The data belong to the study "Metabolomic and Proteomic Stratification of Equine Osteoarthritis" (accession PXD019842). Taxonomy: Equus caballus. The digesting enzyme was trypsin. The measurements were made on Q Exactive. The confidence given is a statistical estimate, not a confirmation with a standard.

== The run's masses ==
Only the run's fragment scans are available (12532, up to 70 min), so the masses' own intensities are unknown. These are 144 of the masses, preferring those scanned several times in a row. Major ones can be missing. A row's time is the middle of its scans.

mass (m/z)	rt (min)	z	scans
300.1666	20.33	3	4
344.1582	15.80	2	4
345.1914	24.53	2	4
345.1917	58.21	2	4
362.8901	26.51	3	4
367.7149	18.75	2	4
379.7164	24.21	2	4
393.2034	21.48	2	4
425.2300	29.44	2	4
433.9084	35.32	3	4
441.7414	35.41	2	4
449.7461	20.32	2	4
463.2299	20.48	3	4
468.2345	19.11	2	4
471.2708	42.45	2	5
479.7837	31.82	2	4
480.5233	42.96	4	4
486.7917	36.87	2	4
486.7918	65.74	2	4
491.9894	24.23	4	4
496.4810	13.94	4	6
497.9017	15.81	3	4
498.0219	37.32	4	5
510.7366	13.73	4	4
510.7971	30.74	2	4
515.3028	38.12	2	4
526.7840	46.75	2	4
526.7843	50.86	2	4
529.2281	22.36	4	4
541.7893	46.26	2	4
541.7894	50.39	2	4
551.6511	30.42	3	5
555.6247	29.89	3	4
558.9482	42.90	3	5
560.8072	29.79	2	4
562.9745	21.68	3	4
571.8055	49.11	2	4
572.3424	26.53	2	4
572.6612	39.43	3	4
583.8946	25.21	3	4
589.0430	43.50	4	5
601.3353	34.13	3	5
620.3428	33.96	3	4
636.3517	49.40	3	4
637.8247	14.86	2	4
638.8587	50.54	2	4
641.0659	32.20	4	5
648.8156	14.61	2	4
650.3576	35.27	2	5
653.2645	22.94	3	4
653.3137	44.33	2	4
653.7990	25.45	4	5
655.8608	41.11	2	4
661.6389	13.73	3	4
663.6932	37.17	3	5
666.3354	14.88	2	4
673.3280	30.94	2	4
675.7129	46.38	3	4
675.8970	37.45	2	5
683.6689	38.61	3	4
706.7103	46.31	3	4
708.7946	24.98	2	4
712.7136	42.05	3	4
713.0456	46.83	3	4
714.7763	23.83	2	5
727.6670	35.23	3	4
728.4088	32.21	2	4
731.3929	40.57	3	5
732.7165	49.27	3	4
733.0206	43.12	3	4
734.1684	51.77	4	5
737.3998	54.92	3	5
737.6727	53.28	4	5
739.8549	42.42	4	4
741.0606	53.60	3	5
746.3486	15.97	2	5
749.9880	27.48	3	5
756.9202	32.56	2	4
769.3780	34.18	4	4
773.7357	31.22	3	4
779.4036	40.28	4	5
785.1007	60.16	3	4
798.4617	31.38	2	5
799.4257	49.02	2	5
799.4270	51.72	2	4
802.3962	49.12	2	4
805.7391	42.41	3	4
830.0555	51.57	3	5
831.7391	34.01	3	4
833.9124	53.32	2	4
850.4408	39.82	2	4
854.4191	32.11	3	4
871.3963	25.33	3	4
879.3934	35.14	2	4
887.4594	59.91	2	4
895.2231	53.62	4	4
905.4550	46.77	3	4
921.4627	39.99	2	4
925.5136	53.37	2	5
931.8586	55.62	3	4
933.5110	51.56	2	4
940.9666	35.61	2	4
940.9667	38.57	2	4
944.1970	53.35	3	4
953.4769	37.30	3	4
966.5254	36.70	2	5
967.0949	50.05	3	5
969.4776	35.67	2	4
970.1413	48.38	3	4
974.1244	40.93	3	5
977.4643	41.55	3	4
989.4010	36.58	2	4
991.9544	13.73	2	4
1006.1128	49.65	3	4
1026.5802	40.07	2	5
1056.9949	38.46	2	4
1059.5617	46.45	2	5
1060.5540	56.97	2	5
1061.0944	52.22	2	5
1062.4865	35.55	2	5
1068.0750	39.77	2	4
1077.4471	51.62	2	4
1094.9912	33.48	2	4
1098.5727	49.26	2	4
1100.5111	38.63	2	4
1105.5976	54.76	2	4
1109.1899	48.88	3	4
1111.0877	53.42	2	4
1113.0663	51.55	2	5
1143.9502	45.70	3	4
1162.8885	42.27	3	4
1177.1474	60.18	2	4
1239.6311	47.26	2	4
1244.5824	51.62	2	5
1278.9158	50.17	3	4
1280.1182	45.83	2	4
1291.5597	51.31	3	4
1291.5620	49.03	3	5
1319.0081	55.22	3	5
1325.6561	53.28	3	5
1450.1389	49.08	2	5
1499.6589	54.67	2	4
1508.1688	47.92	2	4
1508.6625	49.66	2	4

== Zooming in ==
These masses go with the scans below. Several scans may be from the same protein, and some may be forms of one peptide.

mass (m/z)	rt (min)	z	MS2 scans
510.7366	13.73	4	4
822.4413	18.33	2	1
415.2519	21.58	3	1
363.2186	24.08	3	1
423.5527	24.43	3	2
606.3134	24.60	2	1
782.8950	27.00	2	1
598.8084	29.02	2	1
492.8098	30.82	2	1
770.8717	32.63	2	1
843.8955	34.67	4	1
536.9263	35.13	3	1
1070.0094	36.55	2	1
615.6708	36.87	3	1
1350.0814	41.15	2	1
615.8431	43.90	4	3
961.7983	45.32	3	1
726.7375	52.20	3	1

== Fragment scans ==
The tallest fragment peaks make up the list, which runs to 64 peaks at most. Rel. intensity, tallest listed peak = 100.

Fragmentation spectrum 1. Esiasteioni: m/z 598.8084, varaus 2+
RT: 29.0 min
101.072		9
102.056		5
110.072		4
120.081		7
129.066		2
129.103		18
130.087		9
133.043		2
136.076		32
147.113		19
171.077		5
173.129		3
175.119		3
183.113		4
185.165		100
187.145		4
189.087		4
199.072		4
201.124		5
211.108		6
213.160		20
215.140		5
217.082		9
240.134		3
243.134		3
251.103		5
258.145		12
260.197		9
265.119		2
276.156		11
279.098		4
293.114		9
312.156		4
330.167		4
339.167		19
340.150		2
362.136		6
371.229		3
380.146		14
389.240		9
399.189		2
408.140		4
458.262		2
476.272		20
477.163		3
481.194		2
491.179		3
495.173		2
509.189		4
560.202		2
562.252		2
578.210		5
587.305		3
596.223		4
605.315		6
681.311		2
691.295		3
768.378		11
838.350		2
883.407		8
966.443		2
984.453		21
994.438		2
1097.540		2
What each peak is: 147.113 -> y_1; 276.156 -> y_2; 389.240 -> y_3; 476.272 -> y_4; 605.315 -> y_5; 768.378 -> y_6; 883.407 -> y_7; 984.453 -> y_8; 1097.540 -> y_9; 213.160 -> b_2; 129.103 -> y_1-H2O; 130.087 -> y_1-NH3; 258.145 -> y_2-H2O; 371.229 -> y_3-H2O; 458.262 -> y_4-H2O; 587.305 -> y_5-H2O; 966.443 -> y_8-H2O; 185.165 -> a_2; 173.129 -> internal SL-CO; 183.113 -> internal SL-H2O; 187.145 -> internal IT-CO; 189.087 -> internal TD-CO; 199.072 -> internal TD-H2O; 201.124 -> internal SL; 215.140 -> internal IT; 217.082 -> internal TD; 243.134 -> internal LE; 251.103 -> internal DY-CO; 265.119 -> internal YE-CO; 279.098 -> internal DY; 293.114 -> internal YE; 312.156 -> internal ITD-H2O; 330.167 -> internal ITD; 362.136 -> internal TDY-H2O; 380.146 -> internal TDY; 408.140 -> internal DYE; 495.173 -> internal DYES; 509.189 -> internal TDYE; 102.056 -> E immonium; 136.076 -> Y immonium
Rank 1: VITDYESLEK - 0.99

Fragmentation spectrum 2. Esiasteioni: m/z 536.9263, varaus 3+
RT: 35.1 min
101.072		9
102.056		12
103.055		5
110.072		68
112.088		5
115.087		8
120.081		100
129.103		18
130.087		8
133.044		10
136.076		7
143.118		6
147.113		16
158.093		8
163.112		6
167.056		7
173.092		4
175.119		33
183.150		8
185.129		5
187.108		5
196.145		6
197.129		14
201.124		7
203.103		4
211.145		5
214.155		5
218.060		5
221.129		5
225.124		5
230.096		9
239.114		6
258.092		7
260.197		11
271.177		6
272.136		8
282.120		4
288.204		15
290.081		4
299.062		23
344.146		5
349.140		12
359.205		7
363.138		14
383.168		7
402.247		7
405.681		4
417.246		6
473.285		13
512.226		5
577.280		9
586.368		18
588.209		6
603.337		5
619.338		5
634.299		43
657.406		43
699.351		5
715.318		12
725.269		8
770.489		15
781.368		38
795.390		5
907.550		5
What each peak is: 175.119 -> y_1; 288.204 -> y_2; 417.246 -> y_3; 577.280 -> y_4; 634.299 -> y_5; 781.368 -> y_6; 282.120 -> b_3; 383.168 -> b_4; 715.318 -> b_7; 158.093 -> y_1-NH3; 271.177 -> y_2-NH3; 512.226 -> b_5-H2O; 218.060 -> internal GC[Carbamidomethyl]; 239.114 -> internal HT; 290.081 -> internal C[Carbamidomethyl]E; 101.072 -> Q immonium; 102.056 -> E immonium; 110.072 -> H immonium; 112.088 -> R-NH3 immonium; 120.081 -> F immonium; 133.044 -> C(cam) immonium
Rank 1: GSHTFQGLFGC[Carbamidomethyl]ELR - 0.99

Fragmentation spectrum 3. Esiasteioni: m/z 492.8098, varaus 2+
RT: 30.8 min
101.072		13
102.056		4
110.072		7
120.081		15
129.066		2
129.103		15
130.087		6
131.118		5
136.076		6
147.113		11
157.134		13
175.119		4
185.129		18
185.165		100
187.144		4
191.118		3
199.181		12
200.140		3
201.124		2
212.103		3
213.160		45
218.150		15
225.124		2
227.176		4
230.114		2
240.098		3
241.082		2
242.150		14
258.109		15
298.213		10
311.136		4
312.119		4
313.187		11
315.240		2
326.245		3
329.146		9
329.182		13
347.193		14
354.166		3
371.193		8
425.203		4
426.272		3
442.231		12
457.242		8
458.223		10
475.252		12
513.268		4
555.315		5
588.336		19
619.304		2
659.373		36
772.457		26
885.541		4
What each peak is: 147.113 -> y_1; 218.150 -> y_2; 347.193 -> y_3; 475.252 -> y_4; 588.336 -> y_5; 659.373 -> y_6; 772.457 -> y_7; 885.541 -> y_8; 213.160 -> b_2; 326.245 -> b_3; 129.103 -> y_1-H2O; 130.087 -> y_1-NH3; 200.140 -> y_2-H2O; 201.124 -> y_2-NH3; 329.182 -> y_3-H2O; 457.242 -> y_4-H2O; 458.223 -> y_4-NH3; 185.165 -> a_2; 157.134 -> internal IA-CO; 185.129 -> internal IA; 199.181 -> internal LI-CO; 227.176 -> internal LI; 230.114 -> internal QE-CO; 240.098 -> internal QE-H2O; 242.150 -> internal LQ; 258.109 -> internal QE; 298.213 -> internal LIA; 311.136 -> internal QEA-H2O; 313.187 -> internal ALQ; 329.146 -> internal QEA; 371.193 -> internal LQE; 426.272 -> internal IALQ; 442.231 -> internal ALQE; 101.072 -> Q immonium; 102.056 -> E immonium
Rank 1: VLIALQEAK - 0.99

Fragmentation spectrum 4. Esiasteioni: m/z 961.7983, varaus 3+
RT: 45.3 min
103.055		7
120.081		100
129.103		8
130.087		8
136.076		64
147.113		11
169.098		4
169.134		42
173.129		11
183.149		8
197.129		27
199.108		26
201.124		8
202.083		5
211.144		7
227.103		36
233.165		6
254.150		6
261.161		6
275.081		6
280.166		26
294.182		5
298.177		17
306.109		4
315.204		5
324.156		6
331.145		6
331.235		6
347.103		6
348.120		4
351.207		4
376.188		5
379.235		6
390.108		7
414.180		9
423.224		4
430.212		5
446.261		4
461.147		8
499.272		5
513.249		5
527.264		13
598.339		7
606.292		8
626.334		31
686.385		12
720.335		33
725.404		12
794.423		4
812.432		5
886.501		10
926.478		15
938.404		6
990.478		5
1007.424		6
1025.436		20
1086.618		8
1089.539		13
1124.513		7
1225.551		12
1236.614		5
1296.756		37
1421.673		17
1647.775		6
What each peak is: 147.113 -> y_1; 331.235 -> y_3; 446.261 -> y_4; 606.292 -> y_5; 720.335 -> y_6; 938.404 -> y_7; 1025.436 -> y_8; 1124.513 -> y_9; 1225.551 -> y_10; 1421.673 -> y_12; 1647.775 -> y_14; 197.129 -> b_2; 513.249 -> b_5; 626.334 -> b_6; 725.404 -> b_7; 812.432 -> b_8; 926.478 -> b_9; 1089.539 -> b_10; 1236.614 -> b_11; 129.103 -> y_1-H2O; 130.087 -> y_1-NH3; 1007.424 -> y_8-H2O; 794.423 -> b_8-H2O; 169.134 -> a_2; 598.339 -> a_6; 173.129 -> internal VT-CO; 199.108 -> internal PE-CO; 201.124 -> internal VT; 202.083 -> internal SN; 227.103 -> internal PE; 254.150 -> internal PVG; 275.081 -> internal NC[Carbamidomethyl]; 280.166 -> internal PVT-H2O; 298.177 -> internal PVT; 306.109 -> internal SW[Dioxidation]; 324.156 -> internal PEP; 331.145 -> internal GC[Carbamidomethyl]L; 347.103 -> internal C[Carbamidomethyl]DA; 390.108 -> internal NC[Carbamidomethyl]D; 414.180 -> internal PVGC[Carbamidomethyl]; 423.224 -> internal PEPV; 430.212 -> internal VGC[Carbamidomethyl]L; 461.147 -> internal NC[Carbamidomethyl]DA; 527.264 -> internal PVGC[Carbamidomethyl]L; 120.081 -> F immonium; 136.076 -> Y immonium
Rank 1: VPVGC[Carbamidomethyl]LVSNYFPEPVTVSW[Dioxidation]NC[Carbamidomethyl]DALK - 0.90

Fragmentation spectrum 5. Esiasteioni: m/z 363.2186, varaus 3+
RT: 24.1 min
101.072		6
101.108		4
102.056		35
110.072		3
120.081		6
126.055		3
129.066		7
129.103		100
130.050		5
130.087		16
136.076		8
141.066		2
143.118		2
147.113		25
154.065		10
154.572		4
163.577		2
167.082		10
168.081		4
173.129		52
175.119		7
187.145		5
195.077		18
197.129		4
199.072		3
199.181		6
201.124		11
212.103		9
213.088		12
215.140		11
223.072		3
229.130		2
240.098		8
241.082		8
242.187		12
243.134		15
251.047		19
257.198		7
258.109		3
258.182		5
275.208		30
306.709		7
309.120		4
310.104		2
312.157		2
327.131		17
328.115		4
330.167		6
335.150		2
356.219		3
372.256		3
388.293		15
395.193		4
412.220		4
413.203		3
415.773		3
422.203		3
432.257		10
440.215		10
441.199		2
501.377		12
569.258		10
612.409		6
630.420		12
What each peak is: 147.113 -> y_1; 275.208 -> y_2; 388.293 -> y_3; 501.377 -> y_4; 630.420 -> y_5; 372.256 -> y_6^2; 415.773 -> y_7^2; 258.109 -> b_2; 129.103 -> y_1-H2O; 130.087 -> y_1-NH3; 257.198 -> y_2-H2O; 258.182 -> y_2-NH3; 612.409 -> y_5-H2O; 306.709 -> y_5-H2O^2; 240.098 -> b_2-H2O; 241.082 -> b_2-NH3; 327.131 -> b_3-H2O; 328.115 -> b_3-NH3; 440.215 -> b_4-H2O; 441.199 -> b_4-NH3; 569.258 -> b_5-H2O; 101.072 -> a_1; 312.157 -> internal ESL-H2O; 330.167 -> internal ESL; 356.219 -> internal LEL; 101.108 -> K immonium; 102.056 -> E immonium
Rank 1: QESLELIKK - 0.99

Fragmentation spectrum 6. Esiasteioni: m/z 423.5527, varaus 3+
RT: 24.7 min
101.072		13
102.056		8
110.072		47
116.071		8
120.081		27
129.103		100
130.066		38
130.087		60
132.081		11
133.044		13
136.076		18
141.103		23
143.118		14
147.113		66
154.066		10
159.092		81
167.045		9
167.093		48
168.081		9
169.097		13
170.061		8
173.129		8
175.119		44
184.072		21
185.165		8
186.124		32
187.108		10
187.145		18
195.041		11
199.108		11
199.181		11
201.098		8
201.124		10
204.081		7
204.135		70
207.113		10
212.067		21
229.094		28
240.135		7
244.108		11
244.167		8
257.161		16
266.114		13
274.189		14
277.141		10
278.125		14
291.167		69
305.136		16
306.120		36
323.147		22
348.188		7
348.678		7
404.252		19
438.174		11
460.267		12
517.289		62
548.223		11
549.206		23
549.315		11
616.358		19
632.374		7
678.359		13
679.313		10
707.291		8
What each peak is: 147.113 -> y_1; 204.135 -> y_2; 291.167 -> y_3; 404.252 -> y_4; 679.313 -> b_5; 129.103 -> y_1-H2O; 130.087 -> y_1-NH3; 186.124 -> y_2-H2O; 187.108 -> y_2-NH3; 143.118 -> a_1; 101.072 -> Q immonium; 110.072 -> H immonium; 159.092 -> W immonium
Rank 1: [Carbamidomethyl]-IQHQDWLSGK - 0.50; or IQH[Carbamidomethyl]QDWLSGK - 0.20
The fragments leave the site open.

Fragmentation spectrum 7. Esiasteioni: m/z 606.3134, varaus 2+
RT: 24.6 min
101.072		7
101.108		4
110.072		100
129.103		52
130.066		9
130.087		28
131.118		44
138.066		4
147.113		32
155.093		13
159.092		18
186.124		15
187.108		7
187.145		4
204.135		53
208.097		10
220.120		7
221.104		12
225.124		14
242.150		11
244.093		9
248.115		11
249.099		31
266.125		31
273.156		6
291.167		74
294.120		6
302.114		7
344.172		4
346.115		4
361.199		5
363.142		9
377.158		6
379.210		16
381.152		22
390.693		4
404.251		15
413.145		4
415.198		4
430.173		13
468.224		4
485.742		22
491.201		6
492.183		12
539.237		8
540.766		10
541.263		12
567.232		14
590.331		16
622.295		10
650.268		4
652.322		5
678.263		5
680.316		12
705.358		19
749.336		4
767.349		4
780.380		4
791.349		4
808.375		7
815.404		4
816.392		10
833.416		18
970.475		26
What each peak is: 147.113 -> y_1; 204.135 -> y_2; 291.167 -> y_3; 404.251 -> y_4; 590.331 -> y_5; 705.358 -> y_6; 833.416 -> y_7; 970.475 -> y_8; 485.742 -> y_8^2; 242.150 -> b_2; 379.210 -> b_3; 622.295 -> b_5; 808.375 -> b_6; 129.103 -> y_1-H2O; 130.087 -> y_1-NH3; 186.124 -> y_2-H2O; 187.108 -> y_2-NH3; 273.156 -> y_3-H2O; 815.404 -> y_7-H2O; 816.392 -> y_7-NH3; 540.766 -> y_9-H2O^2; 541.263 -> y_9-NH3^2; 225.124 -> b_2-NH3; 361.199 -> b_3-H2O; 791.349 -> b_6-NH3; 780.380 -> a_6; 244.093 -> internal QD; 266.125 -> internal QH; 302.114 -> internal DW; 381.152 -> internal HQD; 415.198 -> internal DWL; 430.173 -> internal QDW; 567.232 -> internal HQDW; 101.072 -> Q immonium; 101.108 -> K immonium; 110.072 -> H immonium; 159.092 -> W immonium
Rank 1: IQHQDWLSGK - 0.99

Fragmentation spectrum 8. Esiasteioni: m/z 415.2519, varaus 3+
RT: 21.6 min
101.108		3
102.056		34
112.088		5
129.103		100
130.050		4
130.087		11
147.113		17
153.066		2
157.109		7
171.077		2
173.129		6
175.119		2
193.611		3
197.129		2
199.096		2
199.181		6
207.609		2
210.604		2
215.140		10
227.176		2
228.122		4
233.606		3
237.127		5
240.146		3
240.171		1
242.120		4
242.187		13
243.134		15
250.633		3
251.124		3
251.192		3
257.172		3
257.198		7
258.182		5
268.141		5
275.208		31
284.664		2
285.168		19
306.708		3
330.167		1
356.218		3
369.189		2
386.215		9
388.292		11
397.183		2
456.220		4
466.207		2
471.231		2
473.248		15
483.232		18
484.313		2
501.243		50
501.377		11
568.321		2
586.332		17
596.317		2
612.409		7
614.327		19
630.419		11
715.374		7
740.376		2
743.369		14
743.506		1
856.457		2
Compared with scan 5, the neutral mass is about 156.10 Da heavier. Shared peaks include that scan's y_1, y_2, y_3, y_4 and y_5.
What each peak is: 147.113 -> y_1; 275.208 -> y_2; 388.292 -> y_3; 501.377 -> y_4; 251.192 -> y_4^2; 630.419 -> y_5; 743.506 -> y_6; 285.168 -> b_2; 207.609 -> b_3^2; 501.243 -> b_4; 251.124 -> b_4^2; 614.327 -> b_5; 743.369 -> b_6; 856.457 -> b_7; 129.103 -> y_1-H2O; 130.087 -> y_1-NH3; 257.198 -> y_2-H2O; 258.182 -> y_2-NH3; 612.409 -> y_5-H2O; 306.708 -> y_5-H2O^2; 268.141 -> b_2-NH3; 397.183 -> b_3-NH3; 199.096 -> b_3-NH3^2; 483.232 -> b_4-H2O; 242.120 -> b_4-H2O^2; 596.317 -> b_5-H2O; 257.172 -> a_2; 386.215 -> a_3; 473.248 -> a_4; 586.332 -> a_5; 715.374 -> a_6; 199.181 -> internal LI-CO; 215.140 -> internal LE-CO; 227.176 -> internal LI; 242.187 -> internal IK; 243.134 -> internal LE; 330.167 -> internal ESL; 356.218 -> internal LEL; 484.313 -> internal ELIK; 101.108 -> K immonium; 102.056 -> E immonium; 112.088 -> R-NH3 immonium
Rank 1: RQESLELIKK - 0.99

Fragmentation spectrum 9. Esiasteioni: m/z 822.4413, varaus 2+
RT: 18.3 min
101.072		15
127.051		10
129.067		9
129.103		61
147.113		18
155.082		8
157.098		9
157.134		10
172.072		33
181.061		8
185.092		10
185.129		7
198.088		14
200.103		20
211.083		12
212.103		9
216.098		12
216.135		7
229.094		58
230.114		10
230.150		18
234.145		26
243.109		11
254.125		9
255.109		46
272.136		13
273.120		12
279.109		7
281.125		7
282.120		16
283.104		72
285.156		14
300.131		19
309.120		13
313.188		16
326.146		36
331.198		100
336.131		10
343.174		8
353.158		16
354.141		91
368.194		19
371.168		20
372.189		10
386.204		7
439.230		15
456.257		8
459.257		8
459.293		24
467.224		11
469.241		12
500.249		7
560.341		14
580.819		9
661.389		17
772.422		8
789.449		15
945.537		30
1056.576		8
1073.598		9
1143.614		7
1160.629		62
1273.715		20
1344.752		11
What each peak is: 147.113 -> y_1; 234.145 -> y_2; 331.198 -> y_3; 459.293 -> y_4; 560.341 -> y_5; 661.389 -> y_6; 789.449 -> y_7; 945.537 -> y_9; 1073.598 -> y_10; 1160.629 -> y_11; 580.819 -> y_11^2; 1273.715 -> y_12; 1344.752 -> y_13; 172.072 -> b_2; 229.094 -> b_3; 300.131 -> b_4; 371.168 -> b_5; 129.103 -> y_1-H2O; 216.135 -> y_2-H2O; 313.188 -> y_3-H2O; 772.422 -> y_7-NH3; 1056.576 -> y_10-NH3; 211.083 -> b_3-H2O; 282.120 -> b_4-H2O; 283.104 -> b_4-NH3; 353.158 -> b_5-H2O; 354.141 -> b_5-NH3; 467.224 -> b_6-NH3; 272.136 -> a_4; 343.174 -> a_5; 129.067 -> internal GA; 157.098 -> internal GV; 157.134 -> internal AI-CO; 185.092 -> internal PS; 185.129 -> internal AI; 198.088 -> internal SQ-H2O; 200.103 -> internal GAA; 212.103 -> internal QT-H2O; 216.098 -> internal SQ; 230.114 -> internal QT; 230.150 -> internal TK; 243.109 -> internal NGA; 255.109 -> internal SQG-H2O; 273.120 -> internal SQG; 285.156 -> internal QGV; 372.189 -> internal SQGV; 386.204 -> internal ISQG; 459.257 -> internal QTTK; 101.072 -> Q immonium
Rank 1: GNGAAISQGVQTTKPSK - 0.98

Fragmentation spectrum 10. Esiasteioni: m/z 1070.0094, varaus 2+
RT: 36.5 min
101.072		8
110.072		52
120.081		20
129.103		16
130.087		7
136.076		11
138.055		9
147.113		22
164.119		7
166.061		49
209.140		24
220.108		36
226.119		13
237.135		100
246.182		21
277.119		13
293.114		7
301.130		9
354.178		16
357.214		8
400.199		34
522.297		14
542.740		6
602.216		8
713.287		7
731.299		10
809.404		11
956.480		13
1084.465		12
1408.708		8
What each peak is: 147.113 -> y_1; 246.182 -> y_2; 522.297 -> y_4; 809.404 -> y_7; 956.480 -> y_8; 1408.708 -> y_12; 237.135 -> b_2; 400.199 -> b_3; 731.299 -> b_6; 1084.465 -> b_9; 542.740 -> b_9^2; 129.103 -> y_1-H2O; 130.087 -> y_1-NH3; 357.214 -> y_3-H2O; 713.287 -> b_6-H2O; 209.140 -> a_2; 226.119 -> internal PQ; 277.119 -> internal EF; 293.114 -> internal YE; 301.130 -> internal HY; 354.178 -> internal PQQ; 101.072 -> Q immonium; 110.072 -> H immonium; 120.081 -> F immonium; 136.076 -> Y immonium
Rank 1: VHYEDSPQQVFSAEFEVK - 0.99

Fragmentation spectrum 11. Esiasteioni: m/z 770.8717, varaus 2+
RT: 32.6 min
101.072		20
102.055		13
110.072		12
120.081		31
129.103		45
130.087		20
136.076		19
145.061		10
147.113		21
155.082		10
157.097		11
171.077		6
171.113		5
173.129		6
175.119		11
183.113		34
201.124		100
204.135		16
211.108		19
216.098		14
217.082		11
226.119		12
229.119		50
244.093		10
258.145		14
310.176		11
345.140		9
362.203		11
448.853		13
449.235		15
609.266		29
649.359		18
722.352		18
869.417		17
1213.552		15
What each peak is: 147.113 -> y_1; 204.135 -> y_2; 362.203 -> y_4; 449.235 -> y_5; 609.266 -> y_6; 722.352 -> y_7; 869.417 -> y_8; 1213.552 -> y_11; 229.119 -> b_2; 129.103 -> y_1-H2O; 130.087 -> y_1-NH3; 211.108 -> b_2-H2O; 310.176 -> b_3-H2O; 102.055 -> a_1; 201.124 -> a_2; 145.061 -> internal SG; 216.098 -> internal GTG; 217.082 -> internal TD; 244.093 -> internal DQ; 345.140 -> internal TDQ; 101.072 -> Q immonium; 120.081 -> F immonium
Rank 1: EVVTDQFLC[Carbamidomethyl]SGTGK - 0.99

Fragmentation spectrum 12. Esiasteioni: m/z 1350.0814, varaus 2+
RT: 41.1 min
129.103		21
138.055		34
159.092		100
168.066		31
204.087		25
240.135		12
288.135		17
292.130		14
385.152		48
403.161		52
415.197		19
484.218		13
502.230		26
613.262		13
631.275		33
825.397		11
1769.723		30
What each peak is: 825.397 -> y_6; 1769.723 -> y_14; 403.161 -> b_3; 502.230 -> b_4; 631.275 -> b_5; 129.103 -> y_1-H2O; 385.152 -> b_3-H2O; 484.218 -> b_4-H2O; 613.262 -> b_5-H2O; 288.135 -> internal TW; 415.197 -> internal WVE; 159.092 -> W immonium
Rank 1: DTWVELWPEADEC[Carbamidomethyl]QDEEYEKK - 0.90

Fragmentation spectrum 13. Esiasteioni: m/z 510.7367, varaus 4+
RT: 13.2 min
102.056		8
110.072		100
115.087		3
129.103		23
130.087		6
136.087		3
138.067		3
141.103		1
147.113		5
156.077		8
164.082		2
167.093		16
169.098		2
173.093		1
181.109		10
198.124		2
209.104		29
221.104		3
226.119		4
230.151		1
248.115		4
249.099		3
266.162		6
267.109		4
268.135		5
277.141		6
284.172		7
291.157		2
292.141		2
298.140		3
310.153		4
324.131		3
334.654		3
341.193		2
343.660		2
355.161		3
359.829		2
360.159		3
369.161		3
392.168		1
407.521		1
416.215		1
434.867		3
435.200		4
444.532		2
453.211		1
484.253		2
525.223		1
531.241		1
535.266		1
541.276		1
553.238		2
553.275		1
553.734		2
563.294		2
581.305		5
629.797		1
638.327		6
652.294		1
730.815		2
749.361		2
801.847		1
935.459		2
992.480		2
What each peak is: none
Rank 1: unidentified

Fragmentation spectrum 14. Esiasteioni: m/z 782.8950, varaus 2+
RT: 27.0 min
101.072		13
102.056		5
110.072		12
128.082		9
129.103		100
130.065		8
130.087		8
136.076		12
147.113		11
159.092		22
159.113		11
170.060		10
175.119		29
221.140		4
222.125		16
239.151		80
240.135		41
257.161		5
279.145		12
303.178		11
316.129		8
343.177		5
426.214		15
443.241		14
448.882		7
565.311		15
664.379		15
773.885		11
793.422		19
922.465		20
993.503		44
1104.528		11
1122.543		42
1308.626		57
What each peak is: 175.119 -> y_1; 303.178 -> y_2; 565.311 -> y_4; 664.379 -> y_5; 793.422 -> y_6; 922.465 -> y_7; 993.503 -> y_8; 1122.543 -> y_9; 1308.626 -> y_10; 257.161 -> b_2; 443.241 -> b_3; 1104.528 -> y_9-H2O; 239.151 -> b_2-H2O; 240.135 -> b_2-NH3; 426.214 -> b_3-NH3; 101.072 -> a_1; 773.885 -> precursor-H2O^2; 316.129 -> internal WE; 102.056 -> E immonium; 136.076 -> Y immonium; 159.092 -> W immonium
Rank 1: QKWEAEEVYVQR - 0.99

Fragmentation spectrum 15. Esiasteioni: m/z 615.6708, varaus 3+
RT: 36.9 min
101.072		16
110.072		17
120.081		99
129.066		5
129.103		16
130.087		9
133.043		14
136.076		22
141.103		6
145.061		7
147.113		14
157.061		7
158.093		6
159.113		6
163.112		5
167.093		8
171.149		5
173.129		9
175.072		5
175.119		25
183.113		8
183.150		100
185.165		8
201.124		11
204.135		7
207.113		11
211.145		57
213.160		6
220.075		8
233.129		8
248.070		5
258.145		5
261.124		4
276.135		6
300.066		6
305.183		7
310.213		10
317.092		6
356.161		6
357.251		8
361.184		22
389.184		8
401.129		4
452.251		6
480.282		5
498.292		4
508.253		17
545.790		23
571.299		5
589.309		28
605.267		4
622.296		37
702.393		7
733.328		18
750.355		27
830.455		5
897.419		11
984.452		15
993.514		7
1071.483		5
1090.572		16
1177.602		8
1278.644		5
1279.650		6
What each peak is: none
Rank 1: no peptide assigned

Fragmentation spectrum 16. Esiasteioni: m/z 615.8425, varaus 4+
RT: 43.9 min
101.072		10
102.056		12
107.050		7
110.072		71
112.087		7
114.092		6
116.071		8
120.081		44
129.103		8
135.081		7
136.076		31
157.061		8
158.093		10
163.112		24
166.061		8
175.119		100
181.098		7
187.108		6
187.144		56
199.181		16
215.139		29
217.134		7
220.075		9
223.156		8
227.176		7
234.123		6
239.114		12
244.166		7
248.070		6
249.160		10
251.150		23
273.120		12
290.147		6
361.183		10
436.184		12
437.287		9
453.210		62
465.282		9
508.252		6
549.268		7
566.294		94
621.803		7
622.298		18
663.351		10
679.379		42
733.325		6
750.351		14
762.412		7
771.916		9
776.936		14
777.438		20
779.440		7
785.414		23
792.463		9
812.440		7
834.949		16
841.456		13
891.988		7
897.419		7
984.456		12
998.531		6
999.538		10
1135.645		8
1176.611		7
What each peak is: 175.119 -> y_1; 290.147 -> y_2; 453.210 -> y_3; 566.294 -> y_4; 679.379 -> y_5; 792.463 -> y_6; 1135.645 -> y_9; 776.936 -> y_12^2; 841.456 -> y_13^2; 998.531 -> y_16^2; 215.139 -> b_2; 465.282 -> b_4; 779.440 -> b_7; 663.351 -> b_11^2; 785.414 -> b_13^2; 834.949 -> b_14^2; 158.093 -> y_1-NH3; 273.120 -> y_2-NH3; 436.184 -> y_3-NH3; 549.268 -> y_4-NH3; 762.412 -> b_7-NH3; 187.144 -> a_2; 437.287 -> a_4; 199.181 -> internal LL-CO; 223.156 -> internal LH-CO; 227.176 -> internal LL; 239.114 -> internal HT; 251.150 -> internal LH; 102.056 -> E immonium; 110.072 -> H immonium; 112.087 -> R-NH3 immonium; 120.081 -> F immonium; 136.076 -> Y immonium; 777.438 -> y_12^2 13C
Rank 1: TLLHTNVEFNRPFVLIIYDR - 0.99

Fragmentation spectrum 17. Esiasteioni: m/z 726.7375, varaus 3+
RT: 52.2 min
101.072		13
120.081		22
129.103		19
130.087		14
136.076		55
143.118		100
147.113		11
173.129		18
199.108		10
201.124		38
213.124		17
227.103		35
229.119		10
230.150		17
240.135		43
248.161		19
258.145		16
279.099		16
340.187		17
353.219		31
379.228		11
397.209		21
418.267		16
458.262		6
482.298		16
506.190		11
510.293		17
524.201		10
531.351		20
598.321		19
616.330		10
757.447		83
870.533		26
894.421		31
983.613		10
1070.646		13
What each peak is: 147.113 -> y_1; 248.161 -> y_2; 418.267 -> y_4; 531.351 -> y_5; 757.447 -> y_7; 379.228 -> y_7^2; 870.533 -> y_8; 983.613 -> y_9; 1070.646 -> y_10; 258.145 -> b_2; 458.262 -> b_4; 616.330 -> b_6; 894.421 -> b_8; 129.103 -> y_1-H2O; 130.087 -> y_1-NH3; 201.124 -> y_4-NH3^2; 240.135 -> b_2-H2O; 353.219 -> b_3-H2O; 598.321 -> b_6-H2O; 143.118 -> a_1; 230.150 -> a_2; 199.108 -> internal PE-CO; 227.103 -> internal PE; 229.119 -> internal DL; 279.099 -> internal YD; 340.187 -> internal LPE; 397.209 -> internal PELG; 510.293 -> internal PELGI; 136.076 -> Y immonium
Rank 1: [Carbamidomethyl]-LSISGTYDLTSILPELGITK - 0.70

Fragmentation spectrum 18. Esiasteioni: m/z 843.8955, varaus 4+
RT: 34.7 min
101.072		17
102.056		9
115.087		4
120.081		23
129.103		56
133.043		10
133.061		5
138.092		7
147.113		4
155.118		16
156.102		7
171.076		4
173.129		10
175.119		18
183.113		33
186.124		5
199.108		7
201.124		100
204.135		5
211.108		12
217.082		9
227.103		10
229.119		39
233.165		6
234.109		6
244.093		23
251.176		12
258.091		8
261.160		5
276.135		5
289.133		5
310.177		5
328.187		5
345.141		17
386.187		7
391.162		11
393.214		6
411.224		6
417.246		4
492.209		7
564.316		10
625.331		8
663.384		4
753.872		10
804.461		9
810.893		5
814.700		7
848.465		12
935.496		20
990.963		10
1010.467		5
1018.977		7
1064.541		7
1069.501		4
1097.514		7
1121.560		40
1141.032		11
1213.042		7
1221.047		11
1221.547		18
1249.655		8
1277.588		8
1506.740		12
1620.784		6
What each peak is: 175.119 -> y_1; 417.246 -> y_3; 564.316 -> y_4; 663.384 -> y_5; 848.465 -> y_8; 935.496 -> y_9; 1064.541 -> y_10; 1121.560 -> y_11; 1249.655 -> y_12; 625.331 -> y_12^2; 1506.740 -> y_14; 753.872 -> y_14^2; 1620.784 -> y_15; 810.893 -> y_15^2; 1097.514 -> y_21^2; 1141.032 -> y_22^2; 1221.047 -> y_23^2; 1277.588 -> y_24^2; 229.119 -> b_2; 328.187 -> b_3; 211.108 -> b_2-H2O; 310.177 -> b_3-H2O; 411.224 -> b_4-H2O; 102.056 -> a_1; 201.124 -> a_2; 186.124 -> internal GK; 217.082 -> internal TD; 233.165 -> internal FL-CO; 244.093 -> internal DQ; 258.091 -> internal PC[Carbamidomethyl]; 261.160 -> internal FL; 276.135 -> internal QF; 289.133 -> internal C[Carbamidomethyl]K; 345.141 -> internal TDQ; 386.187 -> internal PC[Carbamidomethyl]K; 391.162 -> internal DQF; 492.209 -> internal TDQF; 101.072 -> Q immonium; 120.081 -> F immonium; 133.043 -> C(cam) immonium; 1221.547 -> y_23^2 13C
Rank 1: EVVTDQFLC[Carbamidomethyl]SGTGKDDNPC[Carbamidomethyl]KGESGGAVFLER - 0.99

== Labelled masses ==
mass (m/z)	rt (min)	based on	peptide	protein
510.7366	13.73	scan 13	no label	-
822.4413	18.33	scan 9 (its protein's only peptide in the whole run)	GNGAAISQGVQTTKPSK	IGL (rests on one peptide)
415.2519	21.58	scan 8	RQESLELIKK	Complement C3 (A0A9L0RG95)
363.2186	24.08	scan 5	QESLELIKK	Complement C3 (A0A9L0RG95)
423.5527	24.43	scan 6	[Carbamidomethyl]-IQHQDWLSGK (uncertain)	IGHM, if the peptide is right
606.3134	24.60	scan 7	IQHQDWLSGK	IGHM
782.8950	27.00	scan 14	QKWEAEEVYVQR	AZGP1
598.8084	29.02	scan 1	VITDYESLEK	Purine nucleoside phosphorylase (F7AZD1)
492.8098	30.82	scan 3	VLIALQEAK	Complement C3 (A0A9L0RG95)
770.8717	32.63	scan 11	EVVTDQFLC[Carbamidomethyl]SGTGK	Complement C2 (A0A3Q2IDE0)
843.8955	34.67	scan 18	EVVTDQFLC[Carbamidomethyl]SGTGKDDNPC[Carbamidomethyl]KGESGGAVFLER	Complement C2 (A0A3Q2IDE0)
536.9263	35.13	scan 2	GSHTFQGLFGC[Carbamidomethyl]ELR	AZGP1
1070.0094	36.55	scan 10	VHYEDSPQQVFSAEFEVK	Complement C3 (A0A9L0RG95)
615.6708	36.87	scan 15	no label	-
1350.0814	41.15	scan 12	DTWVELWPEADEC[Carbamidomethyl]QDEEYEKK	Complement C3 (A0A9L0RG95)
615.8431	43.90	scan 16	TLLHTNVEFNRPFVLIIYDR	a variant or close relative of SERPINA1
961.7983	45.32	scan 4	VPVGC[Carbamidomethyl]LVSNYFPEPVTVSW[Dioxidation]NC[Carbamidomethyl]DALK	IGHM
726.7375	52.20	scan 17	[Carbamidomethyl]-LSISGTYDLTSILPELGITK (uncertain)	SERPINA1, if the peptide is right

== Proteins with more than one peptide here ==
- Scans 2 and 14: 2 peptides of Zinc-alpha-2-glycoprotein (AZGP1, A0A3Q2I8Y6). These scans cover residues 138-151 and 191-202 of its 337 residues.
- Scans 3, 5, 8, 10 and 12: 5 peptides of Complement C3 (C3, A0A9L0RG95). These scans cover residues 281-298, 1115-1124, 1220-1228 and 1698-1718 of its 1736 residues.
- Scans 4 and 7: 2 peptides of Immunoglobulin heavy constant mu (IGHM, H9GZQ9). These scans cover residues 152-176 and 315-324 of its 525 residues. Scan 6 may belong here too.
- Scans 11 and 18: 2 peptides of Complement C2 (C2, A0A3Q2IDE0). These scans cover residues 525-555 of its 619 residues.